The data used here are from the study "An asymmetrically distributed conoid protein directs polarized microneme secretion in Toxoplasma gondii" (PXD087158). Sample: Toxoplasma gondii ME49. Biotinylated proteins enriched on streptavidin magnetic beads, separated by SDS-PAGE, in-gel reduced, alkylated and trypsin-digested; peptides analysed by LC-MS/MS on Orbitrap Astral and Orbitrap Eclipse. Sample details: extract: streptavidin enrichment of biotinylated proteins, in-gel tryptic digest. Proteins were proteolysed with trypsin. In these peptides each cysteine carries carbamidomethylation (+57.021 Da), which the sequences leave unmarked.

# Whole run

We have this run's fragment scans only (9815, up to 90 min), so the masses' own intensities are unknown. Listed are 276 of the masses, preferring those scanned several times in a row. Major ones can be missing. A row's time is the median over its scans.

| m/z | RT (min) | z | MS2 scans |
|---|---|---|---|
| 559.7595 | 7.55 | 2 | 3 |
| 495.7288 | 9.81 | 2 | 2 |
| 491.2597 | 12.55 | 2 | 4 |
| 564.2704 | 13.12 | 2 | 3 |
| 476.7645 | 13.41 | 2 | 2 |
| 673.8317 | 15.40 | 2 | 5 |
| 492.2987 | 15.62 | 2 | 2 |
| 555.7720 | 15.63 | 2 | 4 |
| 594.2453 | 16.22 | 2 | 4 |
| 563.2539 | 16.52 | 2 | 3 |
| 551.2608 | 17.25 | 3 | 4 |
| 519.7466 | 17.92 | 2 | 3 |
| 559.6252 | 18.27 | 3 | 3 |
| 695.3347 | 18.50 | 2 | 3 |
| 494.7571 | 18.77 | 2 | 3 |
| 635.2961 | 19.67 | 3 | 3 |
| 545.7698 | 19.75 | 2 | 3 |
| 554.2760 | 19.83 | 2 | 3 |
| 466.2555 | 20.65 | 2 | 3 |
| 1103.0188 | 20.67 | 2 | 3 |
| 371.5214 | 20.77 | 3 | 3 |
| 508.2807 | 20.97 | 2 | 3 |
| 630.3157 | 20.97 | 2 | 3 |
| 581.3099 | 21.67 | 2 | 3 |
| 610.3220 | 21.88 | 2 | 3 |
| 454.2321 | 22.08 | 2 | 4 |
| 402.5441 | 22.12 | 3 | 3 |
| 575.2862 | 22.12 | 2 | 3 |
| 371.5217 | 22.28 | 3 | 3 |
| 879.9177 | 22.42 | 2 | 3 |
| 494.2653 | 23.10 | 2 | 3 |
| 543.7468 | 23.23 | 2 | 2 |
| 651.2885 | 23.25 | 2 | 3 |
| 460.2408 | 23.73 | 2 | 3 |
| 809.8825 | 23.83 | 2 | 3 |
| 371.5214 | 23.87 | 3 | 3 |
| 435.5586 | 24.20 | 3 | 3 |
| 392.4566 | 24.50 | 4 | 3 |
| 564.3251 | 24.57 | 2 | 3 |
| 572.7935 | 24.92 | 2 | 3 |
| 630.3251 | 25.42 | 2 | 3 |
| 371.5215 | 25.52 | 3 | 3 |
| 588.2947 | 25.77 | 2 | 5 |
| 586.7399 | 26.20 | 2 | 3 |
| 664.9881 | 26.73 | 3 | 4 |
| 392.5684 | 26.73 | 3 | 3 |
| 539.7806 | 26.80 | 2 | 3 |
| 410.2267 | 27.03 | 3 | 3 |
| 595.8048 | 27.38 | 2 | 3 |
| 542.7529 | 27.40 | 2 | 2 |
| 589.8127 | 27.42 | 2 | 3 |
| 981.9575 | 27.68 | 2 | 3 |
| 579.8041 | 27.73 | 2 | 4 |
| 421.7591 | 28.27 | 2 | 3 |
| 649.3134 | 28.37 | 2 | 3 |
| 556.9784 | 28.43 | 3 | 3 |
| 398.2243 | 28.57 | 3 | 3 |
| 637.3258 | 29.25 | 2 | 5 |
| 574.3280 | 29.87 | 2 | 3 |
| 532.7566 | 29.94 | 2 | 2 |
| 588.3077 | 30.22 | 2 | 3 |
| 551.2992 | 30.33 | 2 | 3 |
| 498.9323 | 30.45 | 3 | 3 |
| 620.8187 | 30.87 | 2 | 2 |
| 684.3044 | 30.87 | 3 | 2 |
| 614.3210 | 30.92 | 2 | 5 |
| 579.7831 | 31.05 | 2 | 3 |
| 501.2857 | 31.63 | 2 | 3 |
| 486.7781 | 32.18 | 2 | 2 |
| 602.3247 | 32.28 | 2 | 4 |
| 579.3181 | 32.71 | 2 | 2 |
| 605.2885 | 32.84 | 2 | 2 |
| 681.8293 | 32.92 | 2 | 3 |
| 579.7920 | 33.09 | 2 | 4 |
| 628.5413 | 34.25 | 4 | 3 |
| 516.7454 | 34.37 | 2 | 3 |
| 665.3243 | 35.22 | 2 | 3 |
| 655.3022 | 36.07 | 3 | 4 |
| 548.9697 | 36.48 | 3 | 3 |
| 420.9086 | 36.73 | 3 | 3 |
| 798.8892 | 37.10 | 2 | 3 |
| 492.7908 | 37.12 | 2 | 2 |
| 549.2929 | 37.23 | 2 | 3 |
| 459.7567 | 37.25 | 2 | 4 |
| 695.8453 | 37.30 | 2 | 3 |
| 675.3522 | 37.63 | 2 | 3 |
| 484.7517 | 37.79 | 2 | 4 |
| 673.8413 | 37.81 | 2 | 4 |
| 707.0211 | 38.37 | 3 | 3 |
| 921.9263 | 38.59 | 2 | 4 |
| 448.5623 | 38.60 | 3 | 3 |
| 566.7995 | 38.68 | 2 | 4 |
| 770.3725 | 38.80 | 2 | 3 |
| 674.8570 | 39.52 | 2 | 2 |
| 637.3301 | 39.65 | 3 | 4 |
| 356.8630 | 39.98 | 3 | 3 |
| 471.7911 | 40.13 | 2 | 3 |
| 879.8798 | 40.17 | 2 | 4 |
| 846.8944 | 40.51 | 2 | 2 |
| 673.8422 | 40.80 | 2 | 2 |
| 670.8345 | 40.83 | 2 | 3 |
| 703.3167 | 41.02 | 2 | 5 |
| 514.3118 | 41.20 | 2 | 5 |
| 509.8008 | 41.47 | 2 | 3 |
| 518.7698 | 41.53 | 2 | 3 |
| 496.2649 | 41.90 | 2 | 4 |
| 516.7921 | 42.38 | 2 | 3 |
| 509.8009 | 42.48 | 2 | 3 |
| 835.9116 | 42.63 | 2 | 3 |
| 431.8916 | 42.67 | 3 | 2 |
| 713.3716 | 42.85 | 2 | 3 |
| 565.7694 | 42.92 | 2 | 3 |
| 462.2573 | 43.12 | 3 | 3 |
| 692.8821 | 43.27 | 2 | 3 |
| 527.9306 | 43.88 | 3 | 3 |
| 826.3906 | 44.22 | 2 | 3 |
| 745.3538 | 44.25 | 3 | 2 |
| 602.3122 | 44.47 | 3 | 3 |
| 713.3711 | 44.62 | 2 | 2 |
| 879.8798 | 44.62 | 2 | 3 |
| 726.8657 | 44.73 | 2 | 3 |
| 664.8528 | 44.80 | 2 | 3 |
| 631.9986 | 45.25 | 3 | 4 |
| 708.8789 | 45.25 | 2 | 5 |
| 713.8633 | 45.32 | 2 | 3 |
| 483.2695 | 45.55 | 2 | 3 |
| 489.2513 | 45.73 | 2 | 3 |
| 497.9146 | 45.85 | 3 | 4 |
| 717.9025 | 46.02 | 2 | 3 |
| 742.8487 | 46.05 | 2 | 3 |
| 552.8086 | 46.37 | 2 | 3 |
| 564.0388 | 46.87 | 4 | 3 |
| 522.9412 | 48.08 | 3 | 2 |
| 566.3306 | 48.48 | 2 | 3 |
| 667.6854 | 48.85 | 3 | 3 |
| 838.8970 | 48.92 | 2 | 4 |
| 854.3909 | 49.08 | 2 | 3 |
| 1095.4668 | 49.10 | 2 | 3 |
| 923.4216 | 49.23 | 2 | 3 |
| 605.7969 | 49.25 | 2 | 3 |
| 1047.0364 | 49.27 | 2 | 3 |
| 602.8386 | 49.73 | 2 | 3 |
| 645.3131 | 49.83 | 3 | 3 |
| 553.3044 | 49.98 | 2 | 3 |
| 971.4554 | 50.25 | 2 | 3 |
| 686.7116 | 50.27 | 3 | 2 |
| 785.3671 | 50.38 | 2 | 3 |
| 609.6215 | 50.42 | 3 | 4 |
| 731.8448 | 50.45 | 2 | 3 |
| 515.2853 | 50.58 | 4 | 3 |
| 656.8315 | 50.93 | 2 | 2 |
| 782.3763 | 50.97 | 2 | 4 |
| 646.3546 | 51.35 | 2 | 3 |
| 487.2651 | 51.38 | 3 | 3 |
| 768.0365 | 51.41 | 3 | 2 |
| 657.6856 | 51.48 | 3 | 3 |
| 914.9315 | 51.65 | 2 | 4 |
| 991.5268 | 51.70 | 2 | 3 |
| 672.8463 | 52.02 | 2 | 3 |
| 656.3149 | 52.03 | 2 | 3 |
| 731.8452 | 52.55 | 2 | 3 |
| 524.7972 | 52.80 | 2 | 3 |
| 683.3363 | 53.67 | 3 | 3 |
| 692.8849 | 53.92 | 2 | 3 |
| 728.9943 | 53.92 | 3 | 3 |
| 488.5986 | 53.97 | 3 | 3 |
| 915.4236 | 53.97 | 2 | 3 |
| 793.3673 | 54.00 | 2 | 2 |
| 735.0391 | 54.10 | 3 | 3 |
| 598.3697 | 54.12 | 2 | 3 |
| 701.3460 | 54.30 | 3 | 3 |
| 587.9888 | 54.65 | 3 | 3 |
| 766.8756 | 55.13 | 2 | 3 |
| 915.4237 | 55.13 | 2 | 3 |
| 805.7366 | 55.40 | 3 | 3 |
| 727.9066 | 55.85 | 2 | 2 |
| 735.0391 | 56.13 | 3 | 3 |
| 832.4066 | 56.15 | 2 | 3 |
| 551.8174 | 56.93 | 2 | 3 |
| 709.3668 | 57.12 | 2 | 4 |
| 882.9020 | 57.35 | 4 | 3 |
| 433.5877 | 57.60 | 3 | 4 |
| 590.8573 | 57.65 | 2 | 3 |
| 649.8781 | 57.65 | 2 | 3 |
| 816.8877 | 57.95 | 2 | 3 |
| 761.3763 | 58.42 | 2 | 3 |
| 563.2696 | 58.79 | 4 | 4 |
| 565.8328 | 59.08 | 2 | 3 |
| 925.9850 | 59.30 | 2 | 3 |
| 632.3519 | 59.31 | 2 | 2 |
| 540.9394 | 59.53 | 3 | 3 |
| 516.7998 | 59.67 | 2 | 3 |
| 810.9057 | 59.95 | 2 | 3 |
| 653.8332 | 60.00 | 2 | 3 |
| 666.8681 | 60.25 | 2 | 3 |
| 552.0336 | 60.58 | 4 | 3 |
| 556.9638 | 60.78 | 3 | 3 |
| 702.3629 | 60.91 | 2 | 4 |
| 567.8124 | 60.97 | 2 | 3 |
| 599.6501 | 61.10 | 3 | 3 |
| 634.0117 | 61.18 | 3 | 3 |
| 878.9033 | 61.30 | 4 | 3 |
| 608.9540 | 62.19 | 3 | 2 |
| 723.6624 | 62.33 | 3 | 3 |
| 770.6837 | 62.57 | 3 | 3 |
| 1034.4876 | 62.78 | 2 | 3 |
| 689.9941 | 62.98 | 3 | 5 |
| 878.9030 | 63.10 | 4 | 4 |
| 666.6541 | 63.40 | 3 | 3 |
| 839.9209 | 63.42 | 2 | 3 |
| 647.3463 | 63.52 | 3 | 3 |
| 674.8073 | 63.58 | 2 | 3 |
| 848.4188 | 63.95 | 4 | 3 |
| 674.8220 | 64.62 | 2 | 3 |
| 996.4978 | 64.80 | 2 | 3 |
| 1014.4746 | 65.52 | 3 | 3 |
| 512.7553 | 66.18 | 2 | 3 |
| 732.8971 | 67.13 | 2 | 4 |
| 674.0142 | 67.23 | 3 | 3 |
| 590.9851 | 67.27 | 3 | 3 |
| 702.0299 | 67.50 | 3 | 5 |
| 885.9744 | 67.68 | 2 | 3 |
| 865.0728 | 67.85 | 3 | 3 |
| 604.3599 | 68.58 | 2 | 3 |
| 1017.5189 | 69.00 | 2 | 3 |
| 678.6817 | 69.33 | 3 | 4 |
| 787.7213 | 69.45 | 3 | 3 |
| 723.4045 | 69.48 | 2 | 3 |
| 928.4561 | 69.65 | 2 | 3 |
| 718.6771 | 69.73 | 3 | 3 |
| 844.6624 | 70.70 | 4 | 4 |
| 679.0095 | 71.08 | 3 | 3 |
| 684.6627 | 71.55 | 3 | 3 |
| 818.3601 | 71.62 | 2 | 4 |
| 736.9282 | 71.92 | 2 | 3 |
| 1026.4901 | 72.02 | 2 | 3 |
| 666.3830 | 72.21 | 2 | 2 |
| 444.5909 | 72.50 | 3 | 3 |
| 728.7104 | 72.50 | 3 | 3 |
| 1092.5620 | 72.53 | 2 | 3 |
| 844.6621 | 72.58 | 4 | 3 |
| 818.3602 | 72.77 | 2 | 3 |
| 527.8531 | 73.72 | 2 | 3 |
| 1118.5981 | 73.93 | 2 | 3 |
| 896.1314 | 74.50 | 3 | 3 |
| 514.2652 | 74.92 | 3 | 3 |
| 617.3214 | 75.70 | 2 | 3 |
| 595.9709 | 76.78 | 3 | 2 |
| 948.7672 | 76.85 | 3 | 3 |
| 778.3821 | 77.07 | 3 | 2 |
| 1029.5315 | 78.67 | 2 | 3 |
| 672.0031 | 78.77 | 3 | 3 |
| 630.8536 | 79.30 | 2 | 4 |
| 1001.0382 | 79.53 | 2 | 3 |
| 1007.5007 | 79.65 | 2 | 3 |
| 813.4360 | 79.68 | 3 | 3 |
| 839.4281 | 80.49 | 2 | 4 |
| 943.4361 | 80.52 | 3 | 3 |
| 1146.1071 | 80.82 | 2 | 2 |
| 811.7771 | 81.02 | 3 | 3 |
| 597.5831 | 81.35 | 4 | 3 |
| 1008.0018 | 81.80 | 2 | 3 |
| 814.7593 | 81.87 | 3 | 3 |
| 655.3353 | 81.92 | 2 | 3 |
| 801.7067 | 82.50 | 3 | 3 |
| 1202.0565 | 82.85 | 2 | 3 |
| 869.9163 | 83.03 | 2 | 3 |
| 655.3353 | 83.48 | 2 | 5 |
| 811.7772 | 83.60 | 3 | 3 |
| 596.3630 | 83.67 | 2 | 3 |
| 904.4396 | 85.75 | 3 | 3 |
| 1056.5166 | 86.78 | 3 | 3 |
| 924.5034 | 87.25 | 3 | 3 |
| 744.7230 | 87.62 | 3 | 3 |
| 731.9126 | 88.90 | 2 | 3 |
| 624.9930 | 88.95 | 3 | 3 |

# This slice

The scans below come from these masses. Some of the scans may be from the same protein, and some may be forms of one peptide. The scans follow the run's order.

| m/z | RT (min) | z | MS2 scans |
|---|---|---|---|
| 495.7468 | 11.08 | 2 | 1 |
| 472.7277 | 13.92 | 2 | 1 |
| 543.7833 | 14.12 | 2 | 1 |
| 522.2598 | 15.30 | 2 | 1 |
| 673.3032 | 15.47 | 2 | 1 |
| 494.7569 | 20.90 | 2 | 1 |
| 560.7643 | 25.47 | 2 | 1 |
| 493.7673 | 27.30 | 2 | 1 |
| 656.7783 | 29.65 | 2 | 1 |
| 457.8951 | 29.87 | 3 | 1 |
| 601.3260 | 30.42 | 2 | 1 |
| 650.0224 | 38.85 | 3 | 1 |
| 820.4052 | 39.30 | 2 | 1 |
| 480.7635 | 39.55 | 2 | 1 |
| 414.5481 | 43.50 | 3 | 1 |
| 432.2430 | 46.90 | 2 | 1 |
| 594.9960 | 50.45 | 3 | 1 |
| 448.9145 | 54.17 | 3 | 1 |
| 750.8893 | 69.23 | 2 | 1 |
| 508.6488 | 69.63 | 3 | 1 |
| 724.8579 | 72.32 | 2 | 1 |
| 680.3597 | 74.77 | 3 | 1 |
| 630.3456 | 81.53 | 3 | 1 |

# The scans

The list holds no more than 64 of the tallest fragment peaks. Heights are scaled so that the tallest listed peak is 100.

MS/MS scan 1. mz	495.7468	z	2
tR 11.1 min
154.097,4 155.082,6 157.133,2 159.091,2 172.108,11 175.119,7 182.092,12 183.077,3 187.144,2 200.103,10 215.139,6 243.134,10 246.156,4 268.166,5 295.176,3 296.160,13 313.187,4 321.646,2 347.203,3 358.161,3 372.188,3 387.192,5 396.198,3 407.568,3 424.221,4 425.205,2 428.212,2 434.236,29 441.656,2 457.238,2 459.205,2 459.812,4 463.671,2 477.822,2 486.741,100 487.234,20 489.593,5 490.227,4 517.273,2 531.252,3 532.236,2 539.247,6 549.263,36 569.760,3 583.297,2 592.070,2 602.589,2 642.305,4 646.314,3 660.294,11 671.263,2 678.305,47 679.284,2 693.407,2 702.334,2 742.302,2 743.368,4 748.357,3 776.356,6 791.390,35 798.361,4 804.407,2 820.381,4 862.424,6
Annotated peaks: 175.119 y1; 246.156 y2; 347.203 y3; 434.236 y4; 549.263 y5; 678.305 y6; 791.390 y7; 396.198 y7++; 862.424 y8; 200.103 b2; 313.187 b3; 531.252 y5-H2O; 532.236 y5-NH3; 660.294 y6-H2O; 387.192 y7-H2O++; 182.092 b2-H2O; 183.077 b2-NH3; 295.176 b3-H2O; 296.160 b3-NH3; 424.221 b4-H2O; 425.205 b4-NH3; 539.247 b5-H2O; 798.361 b8-H2O; 172.108 a2; 486.741 parent-H2O++; 487.234 parent-NH3++; 215.139 internal-LE-CO; 243.134 internal-LE; 358.161 internal-LED
Suggested sequence: QALEDSTAR, almost certain
Source protein: Chorein N-terminal domain-containing protein (TGME49_291180, S8F0C5)

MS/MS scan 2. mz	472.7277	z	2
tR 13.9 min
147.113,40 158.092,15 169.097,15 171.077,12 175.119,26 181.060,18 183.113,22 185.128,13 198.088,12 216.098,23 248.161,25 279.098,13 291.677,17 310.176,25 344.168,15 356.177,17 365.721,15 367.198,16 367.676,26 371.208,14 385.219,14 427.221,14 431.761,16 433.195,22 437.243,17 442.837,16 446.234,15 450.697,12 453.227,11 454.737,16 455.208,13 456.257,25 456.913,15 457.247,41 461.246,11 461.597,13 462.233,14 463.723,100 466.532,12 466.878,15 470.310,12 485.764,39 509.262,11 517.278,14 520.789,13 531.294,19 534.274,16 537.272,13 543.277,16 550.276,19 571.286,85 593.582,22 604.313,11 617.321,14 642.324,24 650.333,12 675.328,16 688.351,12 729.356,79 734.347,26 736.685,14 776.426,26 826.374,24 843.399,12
Annotated peaks: 147.113 y1; 310.176 y2; 457.247 y3; 571.286 y4; 642.324 y5; 729.356 y6; 843.399 y7; 216.098 b2; 356.177 y6-H2O++; 826.374 y7-NH3; 198.088 b2-H2O; 463.723 parent-H2O++
Suggested sequence: TNSANFYK, almost certain
Source protein: Chorein N-terminal domain-containing protein (TGME49_291180, S8F0C5)

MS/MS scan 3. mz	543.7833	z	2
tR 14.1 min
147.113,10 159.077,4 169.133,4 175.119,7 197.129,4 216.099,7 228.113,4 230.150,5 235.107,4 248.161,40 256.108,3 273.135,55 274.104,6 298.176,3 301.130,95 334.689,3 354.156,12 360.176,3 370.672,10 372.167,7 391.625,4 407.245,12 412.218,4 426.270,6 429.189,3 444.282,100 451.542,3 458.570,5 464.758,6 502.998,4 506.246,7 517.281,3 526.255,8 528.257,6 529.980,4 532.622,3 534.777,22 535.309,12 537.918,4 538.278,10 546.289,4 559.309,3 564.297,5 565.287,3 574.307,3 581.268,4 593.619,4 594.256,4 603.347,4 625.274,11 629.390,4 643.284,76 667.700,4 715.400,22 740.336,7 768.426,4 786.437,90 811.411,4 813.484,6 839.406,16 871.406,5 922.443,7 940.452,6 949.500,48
Annotated peaks: 147.113 y1; 248.161 y2; 444.282 y4; 559.309 y5; 715.400 y7; 786.437 y8; 949.500 y9; 301.130 b2; 372.167 b3; 429.189 b4; 528.257 b5; 643.284 b6; 740.336 b7; 370.672 b7++; 839.406 b8; 940.452 b9; 230.150 y2-H2O; 426.270 y4-H2O; 768.426 y8-H2O; 354.156 b3-H2O; 625.274 b6-H2O; 922.443 b9-H2O; 273.135 a2; 811.411 a8; 534.777 parent-H2O++; 169.133 internal-PV-CO; 197.129 internal-PV; 235.107 internal-YA; 298.176 internal-PVT
Suggested sequence: HYAGVDPVTK, almost certain
Source protein: Chorein N-terminal domain-containing protein (TGME49_291180, S8F0C5)

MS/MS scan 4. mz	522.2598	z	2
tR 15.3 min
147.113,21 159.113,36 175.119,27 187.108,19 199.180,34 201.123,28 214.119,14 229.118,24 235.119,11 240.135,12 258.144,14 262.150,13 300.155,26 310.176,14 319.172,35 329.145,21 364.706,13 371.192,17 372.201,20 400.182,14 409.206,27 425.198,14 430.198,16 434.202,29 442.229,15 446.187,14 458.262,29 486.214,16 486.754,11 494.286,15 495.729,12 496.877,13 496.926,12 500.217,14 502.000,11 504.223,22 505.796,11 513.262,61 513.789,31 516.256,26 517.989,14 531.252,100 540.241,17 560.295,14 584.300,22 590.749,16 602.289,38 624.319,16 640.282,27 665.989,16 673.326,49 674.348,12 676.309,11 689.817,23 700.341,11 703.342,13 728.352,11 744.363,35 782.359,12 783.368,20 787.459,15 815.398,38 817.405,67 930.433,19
Annotated peaks: none
Suggested sequence: no reliable match

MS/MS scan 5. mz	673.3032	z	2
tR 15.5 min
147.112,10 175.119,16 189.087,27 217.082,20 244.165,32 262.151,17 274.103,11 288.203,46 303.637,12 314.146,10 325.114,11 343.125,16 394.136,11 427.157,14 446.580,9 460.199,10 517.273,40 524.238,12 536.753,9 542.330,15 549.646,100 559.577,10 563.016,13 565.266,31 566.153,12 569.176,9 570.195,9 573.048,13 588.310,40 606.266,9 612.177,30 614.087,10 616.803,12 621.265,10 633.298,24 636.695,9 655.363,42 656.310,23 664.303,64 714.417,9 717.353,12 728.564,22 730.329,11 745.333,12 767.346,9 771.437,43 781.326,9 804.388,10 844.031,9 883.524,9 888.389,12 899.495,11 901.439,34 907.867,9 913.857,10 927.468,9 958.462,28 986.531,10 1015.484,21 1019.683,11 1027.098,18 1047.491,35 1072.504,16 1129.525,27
Annotated peaks: 175.119 y1; 288.203 y2; 517.273 y5; 588.310 y6; 717.353 y7; 804.388 y8; 901.439 y9; 958.462 y10; 1015.484 y11; 1072.504 y12; 536.753 y12++; 1129.525 y13; 565.266 y13++; 217.082 b2; 274.103 b3; 427.157 b6-H2O; 189.087 a2; 664.303 parent-H2O++
Suggested sequence: SEGGGGPSEAGGDLR, almost certain
Source protein: Chorein N-terminal domain-containing protein (TGME49_291180, S8F0C5)
Probably co-isolated: DGTSSQGATGAAVPK, 2+, precursor 673.83. Ions: 147.112 y1; 244.165 y2; 542.330 y6; 714.417 y8; 771.437 y9; 899.495 y10; 986.531 y11

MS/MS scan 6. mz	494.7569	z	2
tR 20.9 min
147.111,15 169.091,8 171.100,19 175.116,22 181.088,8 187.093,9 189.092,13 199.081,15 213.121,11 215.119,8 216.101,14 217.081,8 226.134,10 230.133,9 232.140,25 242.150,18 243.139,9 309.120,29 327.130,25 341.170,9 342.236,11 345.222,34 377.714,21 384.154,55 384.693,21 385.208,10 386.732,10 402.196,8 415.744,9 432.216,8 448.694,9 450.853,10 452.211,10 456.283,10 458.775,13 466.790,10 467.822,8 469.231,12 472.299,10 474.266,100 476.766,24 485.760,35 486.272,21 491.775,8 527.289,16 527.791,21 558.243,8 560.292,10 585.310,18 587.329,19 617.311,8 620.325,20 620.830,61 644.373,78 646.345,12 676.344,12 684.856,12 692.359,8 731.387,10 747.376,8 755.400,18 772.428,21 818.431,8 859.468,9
Annotated peaks: 175.116 y1; 232.140 y2; 345.222 y3; 474.266 y4; 644.373 y6; 772.428 y7; 859.468 y8; 217.081 b2; 755.400 y7-NH3; 377.714 y7-H2O++; 327.130 b3-H2O; 384.154 b4-H2O; 485.760 parent-H2O++
Suggested sequence: ESQGIEIGR, almost certain
Source protein: Chorein N-terminal domain-containing protein (TGME49_291180, S8F0C5)

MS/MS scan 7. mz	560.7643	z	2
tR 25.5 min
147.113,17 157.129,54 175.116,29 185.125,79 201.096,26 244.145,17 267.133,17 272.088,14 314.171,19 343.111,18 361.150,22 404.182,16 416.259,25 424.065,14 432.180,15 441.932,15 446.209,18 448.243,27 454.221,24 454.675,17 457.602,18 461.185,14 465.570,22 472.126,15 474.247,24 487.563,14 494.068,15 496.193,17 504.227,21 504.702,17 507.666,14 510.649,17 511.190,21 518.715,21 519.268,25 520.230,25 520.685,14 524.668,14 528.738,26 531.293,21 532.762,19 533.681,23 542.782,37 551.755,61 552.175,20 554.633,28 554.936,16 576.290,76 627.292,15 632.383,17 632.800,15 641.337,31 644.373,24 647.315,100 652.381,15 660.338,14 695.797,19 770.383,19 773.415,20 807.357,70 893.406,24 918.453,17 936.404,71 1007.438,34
Annotated peaks: 175.116 y1; 519.268 y4; 576.290 y5; 807.357 y7; 404.182 y7++; 936.404 y8; 1007.438 y9; 504.227 y9++; 314.171 b3; 551.755 parent-H2O++
Suggested sequence: LAECAGASWR, almost certain
Source protein: Chorein N-terminal domain-containing protein (TGME49_291180, S8F0C5)

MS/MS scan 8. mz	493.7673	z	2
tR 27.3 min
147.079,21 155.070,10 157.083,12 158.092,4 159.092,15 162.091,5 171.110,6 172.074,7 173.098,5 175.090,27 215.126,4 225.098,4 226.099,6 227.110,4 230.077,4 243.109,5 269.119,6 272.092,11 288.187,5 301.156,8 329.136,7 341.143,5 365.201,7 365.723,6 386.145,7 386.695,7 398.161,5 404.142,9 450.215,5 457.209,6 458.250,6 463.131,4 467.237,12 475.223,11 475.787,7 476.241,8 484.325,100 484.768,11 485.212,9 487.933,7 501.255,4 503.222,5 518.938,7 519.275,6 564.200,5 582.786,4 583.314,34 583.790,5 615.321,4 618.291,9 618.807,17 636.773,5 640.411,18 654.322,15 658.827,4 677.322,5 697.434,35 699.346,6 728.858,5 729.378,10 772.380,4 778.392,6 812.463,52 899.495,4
Annotated peaks: 484.325 y4; 640.411 y6; 697.434 y7; 812.463 y8; 899.495 y9; 404.142 b5; 158.092 y1-NH3; 230.077 internal-DGG
Suggested sequence: SSDGGVPVLR, almost certain
Source protein: Chorein N-terminal domain-containing protein (TGME49_291180, S8F0C5)

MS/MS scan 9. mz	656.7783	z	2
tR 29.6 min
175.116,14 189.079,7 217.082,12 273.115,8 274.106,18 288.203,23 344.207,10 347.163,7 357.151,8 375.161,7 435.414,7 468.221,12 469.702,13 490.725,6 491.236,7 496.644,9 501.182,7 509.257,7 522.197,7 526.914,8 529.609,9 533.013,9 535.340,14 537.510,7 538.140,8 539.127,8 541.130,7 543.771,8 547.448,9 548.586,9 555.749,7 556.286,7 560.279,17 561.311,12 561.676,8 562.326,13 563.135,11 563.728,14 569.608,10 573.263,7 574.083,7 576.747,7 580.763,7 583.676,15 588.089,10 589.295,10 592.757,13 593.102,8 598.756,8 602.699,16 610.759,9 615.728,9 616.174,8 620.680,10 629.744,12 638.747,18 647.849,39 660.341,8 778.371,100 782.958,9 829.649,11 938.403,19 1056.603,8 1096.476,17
Annotated peaks: 175.116 y1; 288.203 y2; 778.371 y6; 938.403 y7; 469.702 y7++; 1096.476 y9; 217.082 b2; 274.106 b3
Suggested sequence: TDGTCPYDDLR, almost certain
Source protein: Chorein N-terminal domain-containing protein (TGME49_291180, S8F0C5)

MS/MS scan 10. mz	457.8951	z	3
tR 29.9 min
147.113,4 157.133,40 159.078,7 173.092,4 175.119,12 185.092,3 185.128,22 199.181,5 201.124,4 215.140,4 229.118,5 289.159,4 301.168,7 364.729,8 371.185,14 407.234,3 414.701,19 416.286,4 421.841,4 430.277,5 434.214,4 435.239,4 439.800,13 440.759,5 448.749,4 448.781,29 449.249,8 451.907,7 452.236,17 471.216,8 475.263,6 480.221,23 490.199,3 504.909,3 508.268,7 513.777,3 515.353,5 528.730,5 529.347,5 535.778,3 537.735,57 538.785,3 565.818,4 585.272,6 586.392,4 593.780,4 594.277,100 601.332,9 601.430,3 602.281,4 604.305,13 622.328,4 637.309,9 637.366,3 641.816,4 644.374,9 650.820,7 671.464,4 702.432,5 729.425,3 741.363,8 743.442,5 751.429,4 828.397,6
Annotated peaks: 175.119 y1; 475.263 y4; 604.305 y5; 741.363 y6; 371.185 y6++; 828.397 y7; 414.701 y7++; 480.221 y8++; 537.735 y9++; 594.277 y10++; 650.820 y11++; 434.214 y11+++; 185.128 b2; 471.216 y8-H2O++; 528.730 y9-H2O++; 585.272 y10-H2O++; 641.816 y11-H2O++; 157.133 a2; 173.092 internal-AT; 201.124 internal-LD-CO; 229.118 internal-LD
Suggested sequence: ALLDMSHEATQR, almost certain
Source protein: Chorein N-terminal domain-containing protein (TGME49_291180, S8F0C5)

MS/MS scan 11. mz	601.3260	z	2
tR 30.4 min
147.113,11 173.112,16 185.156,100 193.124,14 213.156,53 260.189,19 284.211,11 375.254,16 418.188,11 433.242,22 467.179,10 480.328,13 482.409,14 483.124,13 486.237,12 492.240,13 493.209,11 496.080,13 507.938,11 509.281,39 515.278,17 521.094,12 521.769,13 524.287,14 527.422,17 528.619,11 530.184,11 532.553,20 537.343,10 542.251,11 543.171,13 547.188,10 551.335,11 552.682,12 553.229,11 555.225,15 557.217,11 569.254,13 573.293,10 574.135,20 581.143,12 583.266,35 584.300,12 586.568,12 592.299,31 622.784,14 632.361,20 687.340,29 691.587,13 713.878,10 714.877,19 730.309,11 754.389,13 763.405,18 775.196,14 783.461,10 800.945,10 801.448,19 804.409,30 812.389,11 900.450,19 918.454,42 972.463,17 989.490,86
Annotated peaks: 147.113 y1; 632.361 y6; 804.409 y8; 918.454 y9; 989.490 y10; 900.450 y9-H2O; 972.463 y10-NH3
Suggested sequence: VLANGDGTVDLK, highly likely
Source protein: Chorein N-terminal domain-containing protein (TGME49_291180, S8F0C5)

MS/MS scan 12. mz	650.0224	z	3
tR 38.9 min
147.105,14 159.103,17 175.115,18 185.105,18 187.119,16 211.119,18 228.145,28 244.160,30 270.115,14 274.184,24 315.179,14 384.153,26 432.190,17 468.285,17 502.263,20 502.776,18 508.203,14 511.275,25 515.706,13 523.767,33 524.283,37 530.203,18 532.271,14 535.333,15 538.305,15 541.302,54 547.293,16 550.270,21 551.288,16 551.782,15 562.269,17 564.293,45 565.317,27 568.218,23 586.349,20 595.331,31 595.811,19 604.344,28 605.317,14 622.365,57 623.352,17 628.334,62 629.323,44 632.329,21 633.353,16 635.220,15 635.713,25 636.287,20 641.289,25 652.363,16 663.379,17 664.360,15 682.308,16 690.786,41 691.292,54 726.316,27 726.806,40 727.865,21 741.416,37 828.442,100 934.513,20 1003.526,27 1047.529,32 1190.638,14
Annotated peaks: 541.302 y5; 628.334 y6; 741.416 y7; 828.442 y8; 228.145 b2; 535.333 b5; 622.365 b6; 934.513 b10; 511.275 b11++; 211.119 b2-NH3; 1003.526 b11-H2O; 502.263 b11-H2O++; 1190.638 b13-NH3; 595.331 b13-H2O++; 595.811 b13-NH3++; 652.363 b14-NH3++
Suggested sequence: ARPPLSPSAGSVSLSPEAPK, highly likely
Source protein: Chorein N-terminal domain-containing protein (TGME49_291180, S8F0C5)

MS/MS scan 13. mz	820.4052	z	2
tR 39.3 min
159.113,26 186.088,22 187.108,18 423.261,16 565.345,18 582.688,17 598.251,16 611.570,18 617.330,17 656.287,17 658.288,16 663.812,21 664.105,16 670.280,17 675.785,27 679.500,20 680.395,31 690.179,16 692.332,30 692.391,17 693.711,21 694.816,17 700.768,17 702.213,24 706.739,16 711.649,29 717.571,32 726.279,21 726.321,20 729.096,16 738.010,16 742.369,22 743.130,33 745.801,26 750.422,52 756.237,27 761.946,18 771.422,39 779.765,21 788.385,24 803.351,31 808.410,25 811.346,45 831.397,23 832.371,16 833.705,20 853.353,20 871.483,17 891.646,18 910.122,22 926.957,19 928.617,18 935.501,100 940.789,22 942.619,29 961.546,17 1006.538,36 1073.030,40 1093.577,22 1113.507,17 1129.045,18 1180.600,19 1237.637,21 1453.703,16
Annotated peaks: 423.261 y3; 750.422 y6; 935.501 y9; 1006.538 y10; 1093.577 y11; 1180.600 y12; 1237.637 y13; 1453.703 y15; 187.108 b2; 159.113 a2; 186.088 internal-AGG
Suggested sequence: SVSEGSSAGGAPMVLYK, almost certain
Source protein: Chorein N-terminal domain-containing protein (TGME49_291180, S8F0C5)

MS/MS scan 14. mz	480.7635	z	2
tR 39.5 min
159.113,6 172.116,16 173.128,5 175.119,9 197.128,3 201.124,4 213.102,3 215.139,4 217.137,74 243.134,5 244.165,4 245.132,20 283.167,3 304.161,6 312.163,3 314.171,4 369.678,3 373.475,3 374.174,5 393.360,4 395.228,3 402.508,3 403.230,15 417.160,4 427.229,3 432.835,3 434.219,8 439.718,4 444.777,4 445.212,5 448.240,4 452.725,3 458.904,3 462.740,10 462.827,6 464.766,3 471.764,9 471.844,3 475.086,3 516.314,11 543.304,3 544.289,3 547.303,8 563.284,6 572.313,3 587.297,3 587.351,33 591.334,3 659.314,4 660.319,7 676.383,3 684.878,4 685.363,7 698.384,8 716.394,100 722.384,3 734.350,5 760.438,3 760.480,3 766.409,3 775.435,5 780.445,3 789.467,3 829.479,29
Annotated peaks: 175.119 y1; 304.161 y2; 403.230 y3; 516.314 y4; 587.351 y5; 716.394 y6; 829.479 y7; 245.132 b2; 374.174 b3; 445.212 b4; 698.384 y6-H2O; 217.137 a2; 215.139 internal-LE-CO; 243.134 internal-LE; 314.171 internal-LEA
Suggested sequence: MLEALVER, almost certain
Source protein: Chorein N-terminal domain-containing protein (TGME49_291180, S8F0C5)

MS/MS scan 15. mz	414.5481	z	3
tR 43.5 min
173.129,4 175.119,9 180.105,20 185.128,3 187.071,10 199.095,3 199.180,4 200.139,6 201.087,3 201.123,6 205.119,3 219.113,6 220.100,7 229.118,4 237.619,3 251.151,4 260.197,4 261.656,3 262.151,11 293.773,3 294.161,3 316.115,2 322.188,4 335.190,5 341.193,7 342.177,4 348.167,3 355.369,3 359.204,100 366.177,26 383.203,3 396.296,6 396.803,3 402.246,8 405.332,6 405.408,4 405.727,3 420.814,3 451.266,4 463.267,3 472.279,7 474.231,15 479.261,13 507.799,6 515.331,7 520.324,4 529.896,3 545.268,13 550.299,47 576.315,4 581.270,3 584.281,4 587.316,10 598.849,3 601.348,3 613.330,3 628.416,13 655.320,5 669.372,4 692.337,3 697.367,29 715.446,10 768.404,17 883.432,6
Annotated peaks: 175.119 y1; 262.151 y2; 359.204 y3; 180.105 y3++; 474.231 y4; 237.619 y4++; 545.268 y5; 692.337 y6; 229.118 b2; 366.177 b3; 479.261 b4; 550.299 b5; 697.367 b6; 768.404 b7; 883.432 b8; 341.193 y3-H2O; 342.177 y3-NH3; 348.167 b3-H2O; 201.123 a2; 451.266 a4; 669.372 a6; 185.128 internal-IA; 187.071 internal-AD; 219.113 internal-AF; 251.151 internal-IH; 322.188 internal-HIA
Suggested sequence: DIHIAFADPSR, almost certain
Source protein: Chorein N-terminal domain-containing protein (TGME49_291180, S8F0C5)

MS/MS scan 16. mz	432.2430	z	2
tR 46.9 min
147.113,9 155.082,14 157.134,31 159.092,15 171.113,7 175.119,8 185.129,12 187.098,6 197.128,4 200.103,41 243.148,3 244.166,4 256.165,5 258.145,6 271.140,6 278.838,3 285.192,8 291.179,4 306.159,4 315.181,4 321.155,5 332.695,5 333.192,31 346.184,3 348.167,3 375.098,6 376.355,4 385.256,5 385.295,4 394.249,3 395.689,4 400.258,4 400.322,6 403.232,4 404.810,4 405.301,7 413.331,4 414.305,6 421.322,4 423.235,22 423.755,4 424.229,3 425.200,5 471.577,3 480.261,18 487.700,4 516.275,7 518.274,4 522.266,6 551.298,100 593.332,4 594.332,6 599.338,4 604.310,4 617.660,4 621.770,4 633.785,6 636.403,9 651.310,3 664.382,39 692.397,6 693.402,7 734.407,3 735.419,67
Annotated peaks: 147.113 y1; 333.192 y2; 480.261 y3; 551.298 y4; 664.382 y5; 332.695 y5++; 735.419 y6; 200.103 b3; 315.181 y2-H2O; 423.235 parent-H2O++; 157.134 internal-AI-CO; 185.129 internal-AI; 256.165 internal-AAI; 403.232 internal-AIAF; 518.274 internal-IAFW; 159.092 immonium W
Suggested sequence: GAAIAFWK, almost certain
Source protein: Chorein N-terminal domain-containing protein (TGME49_291180, S8F0C5)

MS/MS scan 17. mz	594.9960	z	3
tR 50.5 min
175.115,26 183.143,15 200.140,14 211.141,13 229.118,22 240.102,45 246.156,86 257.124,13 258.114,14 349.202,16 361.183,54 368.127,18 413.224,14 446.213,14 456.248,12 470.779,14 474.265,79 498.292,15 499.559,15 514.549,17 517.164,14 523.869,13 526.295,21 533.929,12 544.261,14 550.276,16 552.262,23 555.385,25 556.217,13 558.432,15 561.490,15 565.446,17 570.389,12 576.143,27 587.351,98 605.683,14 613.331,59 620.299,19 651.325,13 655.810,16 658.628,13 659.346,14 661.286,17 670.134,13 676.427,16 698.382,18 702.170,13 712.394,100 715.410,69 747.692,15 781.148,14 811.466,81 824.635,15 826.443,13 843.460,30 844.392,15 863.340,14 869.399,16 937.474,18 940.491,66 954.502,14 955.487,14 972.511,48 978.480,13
Annotated peaks: 246.156 y2; 361.183 y3; 474.265 y4; 587.351 y5; 715.410 y6; 843.460 y7; 972.511 y8; 613.331 b5; 712.394 b6; 811.466 b7; 698.382 y6-NH3; 349.202 y6-H2O++; 826.443 y7-NH3; 954.502 y8-H2O; 955.487 y8-NH3; 229.118 internal-ID; 257.124 internal-QQ; 456.248 internal-QIDV
Suggested sequence: KQQIDVVEQQLLDAR, almost certain
Source protein: Chorein N-terminal domain-containing protein (TGME49_291180, S8F0C5)

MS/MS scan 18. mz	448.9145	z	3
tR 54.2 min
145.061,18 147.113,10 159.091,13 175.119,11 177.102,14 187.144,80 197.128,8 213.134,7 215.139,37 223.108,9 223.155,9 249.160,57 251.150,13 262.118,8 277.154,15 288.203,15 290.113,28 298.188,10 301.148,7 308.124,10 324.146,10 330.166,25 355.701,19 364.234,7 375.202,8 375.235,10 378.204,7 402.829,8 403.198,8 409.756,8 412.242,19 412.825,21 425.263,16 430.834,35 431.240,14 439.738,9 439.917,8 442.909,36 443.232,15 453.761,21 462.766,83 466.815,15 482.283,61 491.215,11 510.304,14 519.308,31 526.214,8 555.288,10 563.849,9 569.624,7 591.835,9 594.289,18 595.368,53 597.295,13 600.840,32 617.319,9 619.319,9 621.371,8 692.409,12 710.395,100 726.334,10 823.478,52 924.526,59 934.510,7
Annotated peaks: 175.119 y1; 288.203 y2; 425.263 y3; 213.134 y3++; 482.283 y4; 595.368 y5; 298.188 y5++; 710.395 y6; 355.701 y6++; 823.478 y7; 412.242 y7++; 924.526 y8; 462.766 y8++; 519.308 y9++; 600.840 y10++; 145.061 b2; 308.124 b3; 453.761 y8-H2O++; 510.304 y9-H2O++; 591.835 y10-H2O++; 290.113 b3-H2O; 403.198 b4-H2O; 442.909 parent-H2O+++; 187.144 internal-IT-CO; 197.128 internal-IT-H2O; 215.139 internal-IT; 249.160 internal-YI-CO; 277.154 internal-YI; 330.166 internal-TLD; 378.204 internal-YIT
Suggested sequence: GSYITLDLGHLR, almost certain
Source protein: Chorein N-terminal domain-containing protein (TGME49_291180, S8F0C5)
Probably co-isolated: HLLDDMWHFK, 3+, precursor 447.89. Ions: 147.113 y1; 251.150 b2; 364.234 b3; 431.240 y3; 594.289 b5; 617.319 y4

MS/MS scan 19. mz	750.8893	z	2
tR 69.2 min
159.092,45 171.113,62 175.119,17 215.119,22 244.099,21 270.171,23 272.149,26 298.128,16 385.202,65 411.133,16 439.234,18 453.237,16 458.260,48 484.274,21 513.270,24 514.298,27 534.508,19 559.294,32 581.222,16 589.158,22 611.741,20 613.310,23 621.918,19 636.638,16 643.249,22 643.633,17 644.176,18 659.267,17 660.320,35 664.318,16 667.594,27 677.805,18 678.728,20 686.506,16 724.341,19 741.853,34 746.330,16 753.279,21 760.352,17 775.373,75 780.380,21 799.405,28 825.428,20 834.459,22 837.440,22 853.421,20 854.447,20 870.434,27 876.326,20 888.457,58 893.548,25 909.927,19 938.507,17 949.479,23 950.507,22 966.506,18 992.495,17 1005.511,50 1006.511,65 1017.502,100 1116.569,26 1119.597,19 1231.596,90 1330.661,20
Annotated peaks: 175.119 y1; 559.294 y4; 775.373 y6; 888.457 y7; 1017.502 y8; 1116.569 y9; 1231.596 y10; 1330.661 y11; 171.113 b2; 484.274 b5; 613.310 b6; 159.092 immonium W
Suggested sequence: GLVDVELDTTPWR, almost certain
Source protein: Chorein N-terminal domain-containing protein (TGME49_291180, S8F0C5)

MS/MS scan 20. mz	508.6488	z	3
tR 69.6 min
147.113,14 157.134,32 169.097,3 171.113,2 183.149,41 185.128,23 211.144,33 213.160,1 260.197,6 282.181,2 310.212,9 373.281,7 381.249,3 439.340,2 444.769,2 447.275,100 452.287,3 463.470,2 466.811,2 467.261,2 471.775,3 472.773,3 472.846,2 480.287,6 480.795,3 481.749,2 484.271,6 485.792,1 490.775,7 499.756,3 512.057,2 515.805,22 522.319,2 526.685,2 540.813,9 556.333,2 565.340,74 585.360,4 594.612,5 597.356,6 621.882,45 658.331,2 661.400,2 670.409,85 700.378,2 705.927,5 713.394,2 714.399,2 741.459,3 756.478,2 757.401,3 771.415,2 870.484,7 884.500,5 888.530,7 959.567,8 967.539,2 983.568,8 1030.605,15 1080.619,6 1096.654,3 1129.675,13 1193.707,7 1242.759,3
Annotated peaks: 147.113 y1; 260.197 y2; 373.281 y3; 585.360 y5; 741.459 y6; 888.530 y7; 444.769 y7++; 959.567 y8; 480.287 y8++; 1030.605 y9; 515.805 y9++; 1129.675 y10; 565.340 y10++; 1242.759 y11; 621.882 y11++; 670.409 y12++; 447.275 y12+++; 705.927 y13++; 185.128 b2; 282.181 b3; 471.775 y8-NH3++; 556.333 y10-H2O++; 661.400 y12-H2O++; 157.134 a2; 169.097 internal-AP; 171.113 internal-VA; 183.149 internal-PL-CO; 211.144 internal-PL; 213.160 internal-LV; 310.212 internal-PLV; 381.249 internal-APLV; 452.287 internal-PLVAA
Suggested sequence: LAPLVAAFRPDLLK, almost certain
Source protein: Chorein N-terminal domain-containing protein (TGME49_291180, S8F0C5)

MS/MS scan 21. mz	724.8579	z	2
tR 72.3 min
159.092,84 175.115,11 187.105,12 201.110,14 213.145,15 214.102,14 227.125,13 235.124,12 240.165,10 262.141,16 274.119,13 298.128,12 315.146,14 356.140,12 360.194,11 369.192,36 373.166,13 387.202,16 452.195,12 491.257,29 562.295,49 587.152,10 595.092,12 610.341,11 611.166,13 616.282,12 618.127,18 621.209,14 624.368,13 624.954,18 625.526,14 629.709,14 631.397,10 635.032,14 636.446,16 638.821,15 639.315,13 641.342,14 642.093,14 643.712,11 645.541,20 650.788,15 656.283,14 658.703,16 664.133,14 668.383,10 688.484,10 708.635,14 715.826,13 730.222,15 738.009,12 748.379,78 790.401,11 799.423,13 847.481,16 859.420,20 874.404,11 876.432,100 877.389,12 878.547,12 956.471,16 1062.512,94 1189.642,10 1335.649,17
Annotated peaks: 491.257 y4; 562.295 y5; 748.379 y6; 876.432 y7; 1062.512 y8; 387.202 b3; 616.282 y9-NH3++; 369.192 b3-H2O; 274.119 internal-SW; 315.146 internal-WQ; 373.166 internal-WW; 159.092 immonium W
Suggested sequence: LSWWQWATQSR, almost certain
Source protein: Chorein N-terminal domain-containing protein (TGME49_291180, S8F0C5)

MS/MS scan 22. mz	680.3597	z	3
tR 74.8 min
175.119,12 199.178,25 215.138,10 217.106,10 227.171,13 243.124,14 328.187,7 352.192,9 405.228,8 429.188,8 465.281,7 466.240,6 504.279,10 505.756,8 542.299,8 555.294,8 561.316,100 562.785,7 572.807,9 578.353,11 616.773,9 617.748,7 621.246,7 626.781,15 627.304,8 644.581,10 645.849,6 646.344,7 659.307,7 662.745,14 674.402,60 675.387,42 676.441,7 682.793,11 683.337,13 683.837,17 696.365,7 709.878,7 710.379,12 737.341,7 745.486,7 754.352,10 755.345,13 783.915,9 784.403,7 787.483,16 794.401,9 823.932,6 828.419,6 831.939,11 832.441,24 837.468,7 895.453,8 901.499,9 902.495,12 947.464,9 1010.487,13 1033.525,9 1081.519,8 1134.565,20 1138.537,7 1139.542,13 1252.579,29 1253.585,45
Annotated peaks: 175.119 y1; 405.228 y3; 561.316 y5; 674.402 y6; 787.483 y7; 572.807 y11++; 794.401 b7; 895.453 b8; 1010.487 b9; 1081.519 b10; 1138.537 b11; 1252.579 b12; 683.337 b13++; 215.138 a2; 683.837 b13++ iso1
Suggested sequence: LELSHDVTDAGNILGVVMR, almost certain
Source protein: Chorein N-terminal domain-containing protein (TGME49_291180, S8F0C5)

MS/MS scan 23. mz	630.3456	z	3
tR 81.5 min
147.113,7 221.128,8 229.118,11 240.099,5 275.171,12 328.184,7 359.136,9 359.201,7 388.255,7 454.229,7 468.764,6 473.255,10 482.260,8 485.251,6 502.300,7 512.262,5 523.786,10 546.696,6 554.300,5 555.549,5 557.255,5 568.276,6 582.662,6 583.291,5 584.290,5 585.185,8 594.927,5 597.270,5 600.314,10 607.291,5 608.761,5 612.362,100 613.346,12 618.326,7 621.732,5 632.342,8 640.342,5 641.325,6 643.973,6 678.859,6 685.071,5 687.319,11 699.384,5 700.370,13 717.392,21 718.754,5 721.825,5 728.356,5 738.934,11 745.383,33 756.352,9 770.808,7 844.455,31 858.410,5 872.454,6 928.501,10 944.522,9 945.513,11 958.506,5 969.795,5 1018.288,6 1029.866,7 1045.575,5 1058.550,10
Annotated peaks: 147.113 y1; 275.171 y3; 388.255 y4; 502.300 y5; 745.383 y7; 844.455 y8; 1058.550 y10; 618.326 b5; 717.392 b6; 945.513 b8; 728.356 y7-NH3; 240.099 b2-NH3; 454.229 b4-NH3; 600.314 b5-H2O; 699.384 b6-H2O; 700.370 b6-NH3
Suggested sequence: QQLTFVLDVVNENLAGK selected as M+1, almost certain
Source protein: Chorein N-terminal domain-containing protein (TGME49_291180, S8F0C5)

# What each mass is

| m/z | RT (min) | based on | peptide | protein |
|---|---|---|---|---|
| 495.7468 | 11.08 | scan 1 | QALEDSTAR | Chorein N-terminal domain-containing protein (S8F0C5) |
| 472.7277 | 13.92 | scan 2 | TNSANFYK | Chorein N-terminal domain-containing protein (S8F0C5) |
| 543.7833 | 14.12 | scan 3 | HYAGVDPVTK | Chorein N-terminal domain-containing protein (S8F0C5) |
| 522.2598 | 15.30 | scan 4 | unlabelled | - |
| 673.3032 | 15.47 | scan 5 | SEGGGGPSEAGGDLR | Chorein N-terminal domain-containing protein (S8F0C5) |
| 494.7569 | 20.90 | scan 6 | ESQGIEIGR | Chorein N-terminal domain-containing protein (S8F0C5) |
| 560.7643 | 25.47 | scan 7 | LAECAGASWR | Chorein N-terminal domain-containing protein (S8F0C5) |
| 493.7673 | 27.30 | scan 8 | SSDGGVPVLR | Chorein N-terminal domain-containing protein (S8F0C5) |
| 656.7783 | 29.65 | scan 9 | TDGTCPYDDLR | Chorein N-terminal domain-containing protein (S8F0C5) |
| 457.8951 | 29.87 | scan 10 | ALLDMSHEATQR | Chorein N-terminal domain-containing protein (S8F0C5) |
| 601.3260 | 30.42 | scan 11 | VLANGDGTVDLK | Chorein N-terminal domain-containing protein (S8F0C5) |
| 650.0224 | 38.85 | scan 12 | ARPPLSPSAGSVSLSPEAPK | Chorein N-terminal domain-containing protein (S8F0C5) |
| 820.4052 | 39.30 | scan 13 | SVSEGSSAGGAPMVLYK | Chorein N-terminal domain-containing protein (S8F0C5) |
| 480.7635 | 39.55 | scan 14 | MLEALVER | Chorein N-terminal domain-containing protein (S8F0C5) |
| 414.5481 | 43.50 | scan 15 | DIHIAFADPSR | Chorein N-terminal domain-containing protein (S8F0C5) |
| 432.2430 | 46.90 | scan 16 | GAAIAFWK | Chorein N-terminal domain-containing protein (S8F0C5) |
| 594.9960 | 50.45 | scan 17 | KQQIDVVEQQLLDAR | Chorein N-terminal domain-containing protein (S8F0C5) |
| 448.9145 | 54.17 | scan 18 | GSYITLDLGHLR | Chorein N-terminal domain-containing protein (S8F0C5) |
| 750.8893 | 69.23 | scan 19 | GLVDVELDTTPWR | Chorein N-terminal domain-containing protein (S8F0C5) |
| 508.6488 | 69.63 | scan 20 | LAPLVAAFRPDLLK | Chorein N-terminal domain-containing protein (S8F0C5) |
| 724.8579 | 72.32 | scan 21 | LSWWQWATQSR | Chorein N-terminal domain-containing protein (S8F0C5) |
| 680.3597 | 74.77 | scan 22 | LELSHDVTDAGNILGVVMR | Chorein N-terminal domain-containing protein (S8F0C5) |
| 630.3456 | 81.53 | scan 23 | QQLTFVLDVVNENLAGK selected as M+1 | Chorein N-terminal domain-containing protein (S8F0C5) |

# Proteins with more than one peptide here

- Scans 1, 2, 3, 5, 6, 7, 8, 9, 10, 11, 12, 13, 14, 15, 16, 17, 18, 19, 20, 21, 22 and 23: 22 peptides of Chorein N-terminal domain-containing protein (TGME49_291180, S8F0C5). These scans cover residues 1-8, 111-125, 163-173, 196-212, 390-398, 403-414, 519-529, 805-837, 985-995, 1225-1234, 1322-1341, 1592-1599, 1618-1629, 1691-1700, 1880-1891, 2039-2051, 2057-2073, 2091-2105, 2127-2135, 2196-2203 and 2205-2214 of its 5354 residues.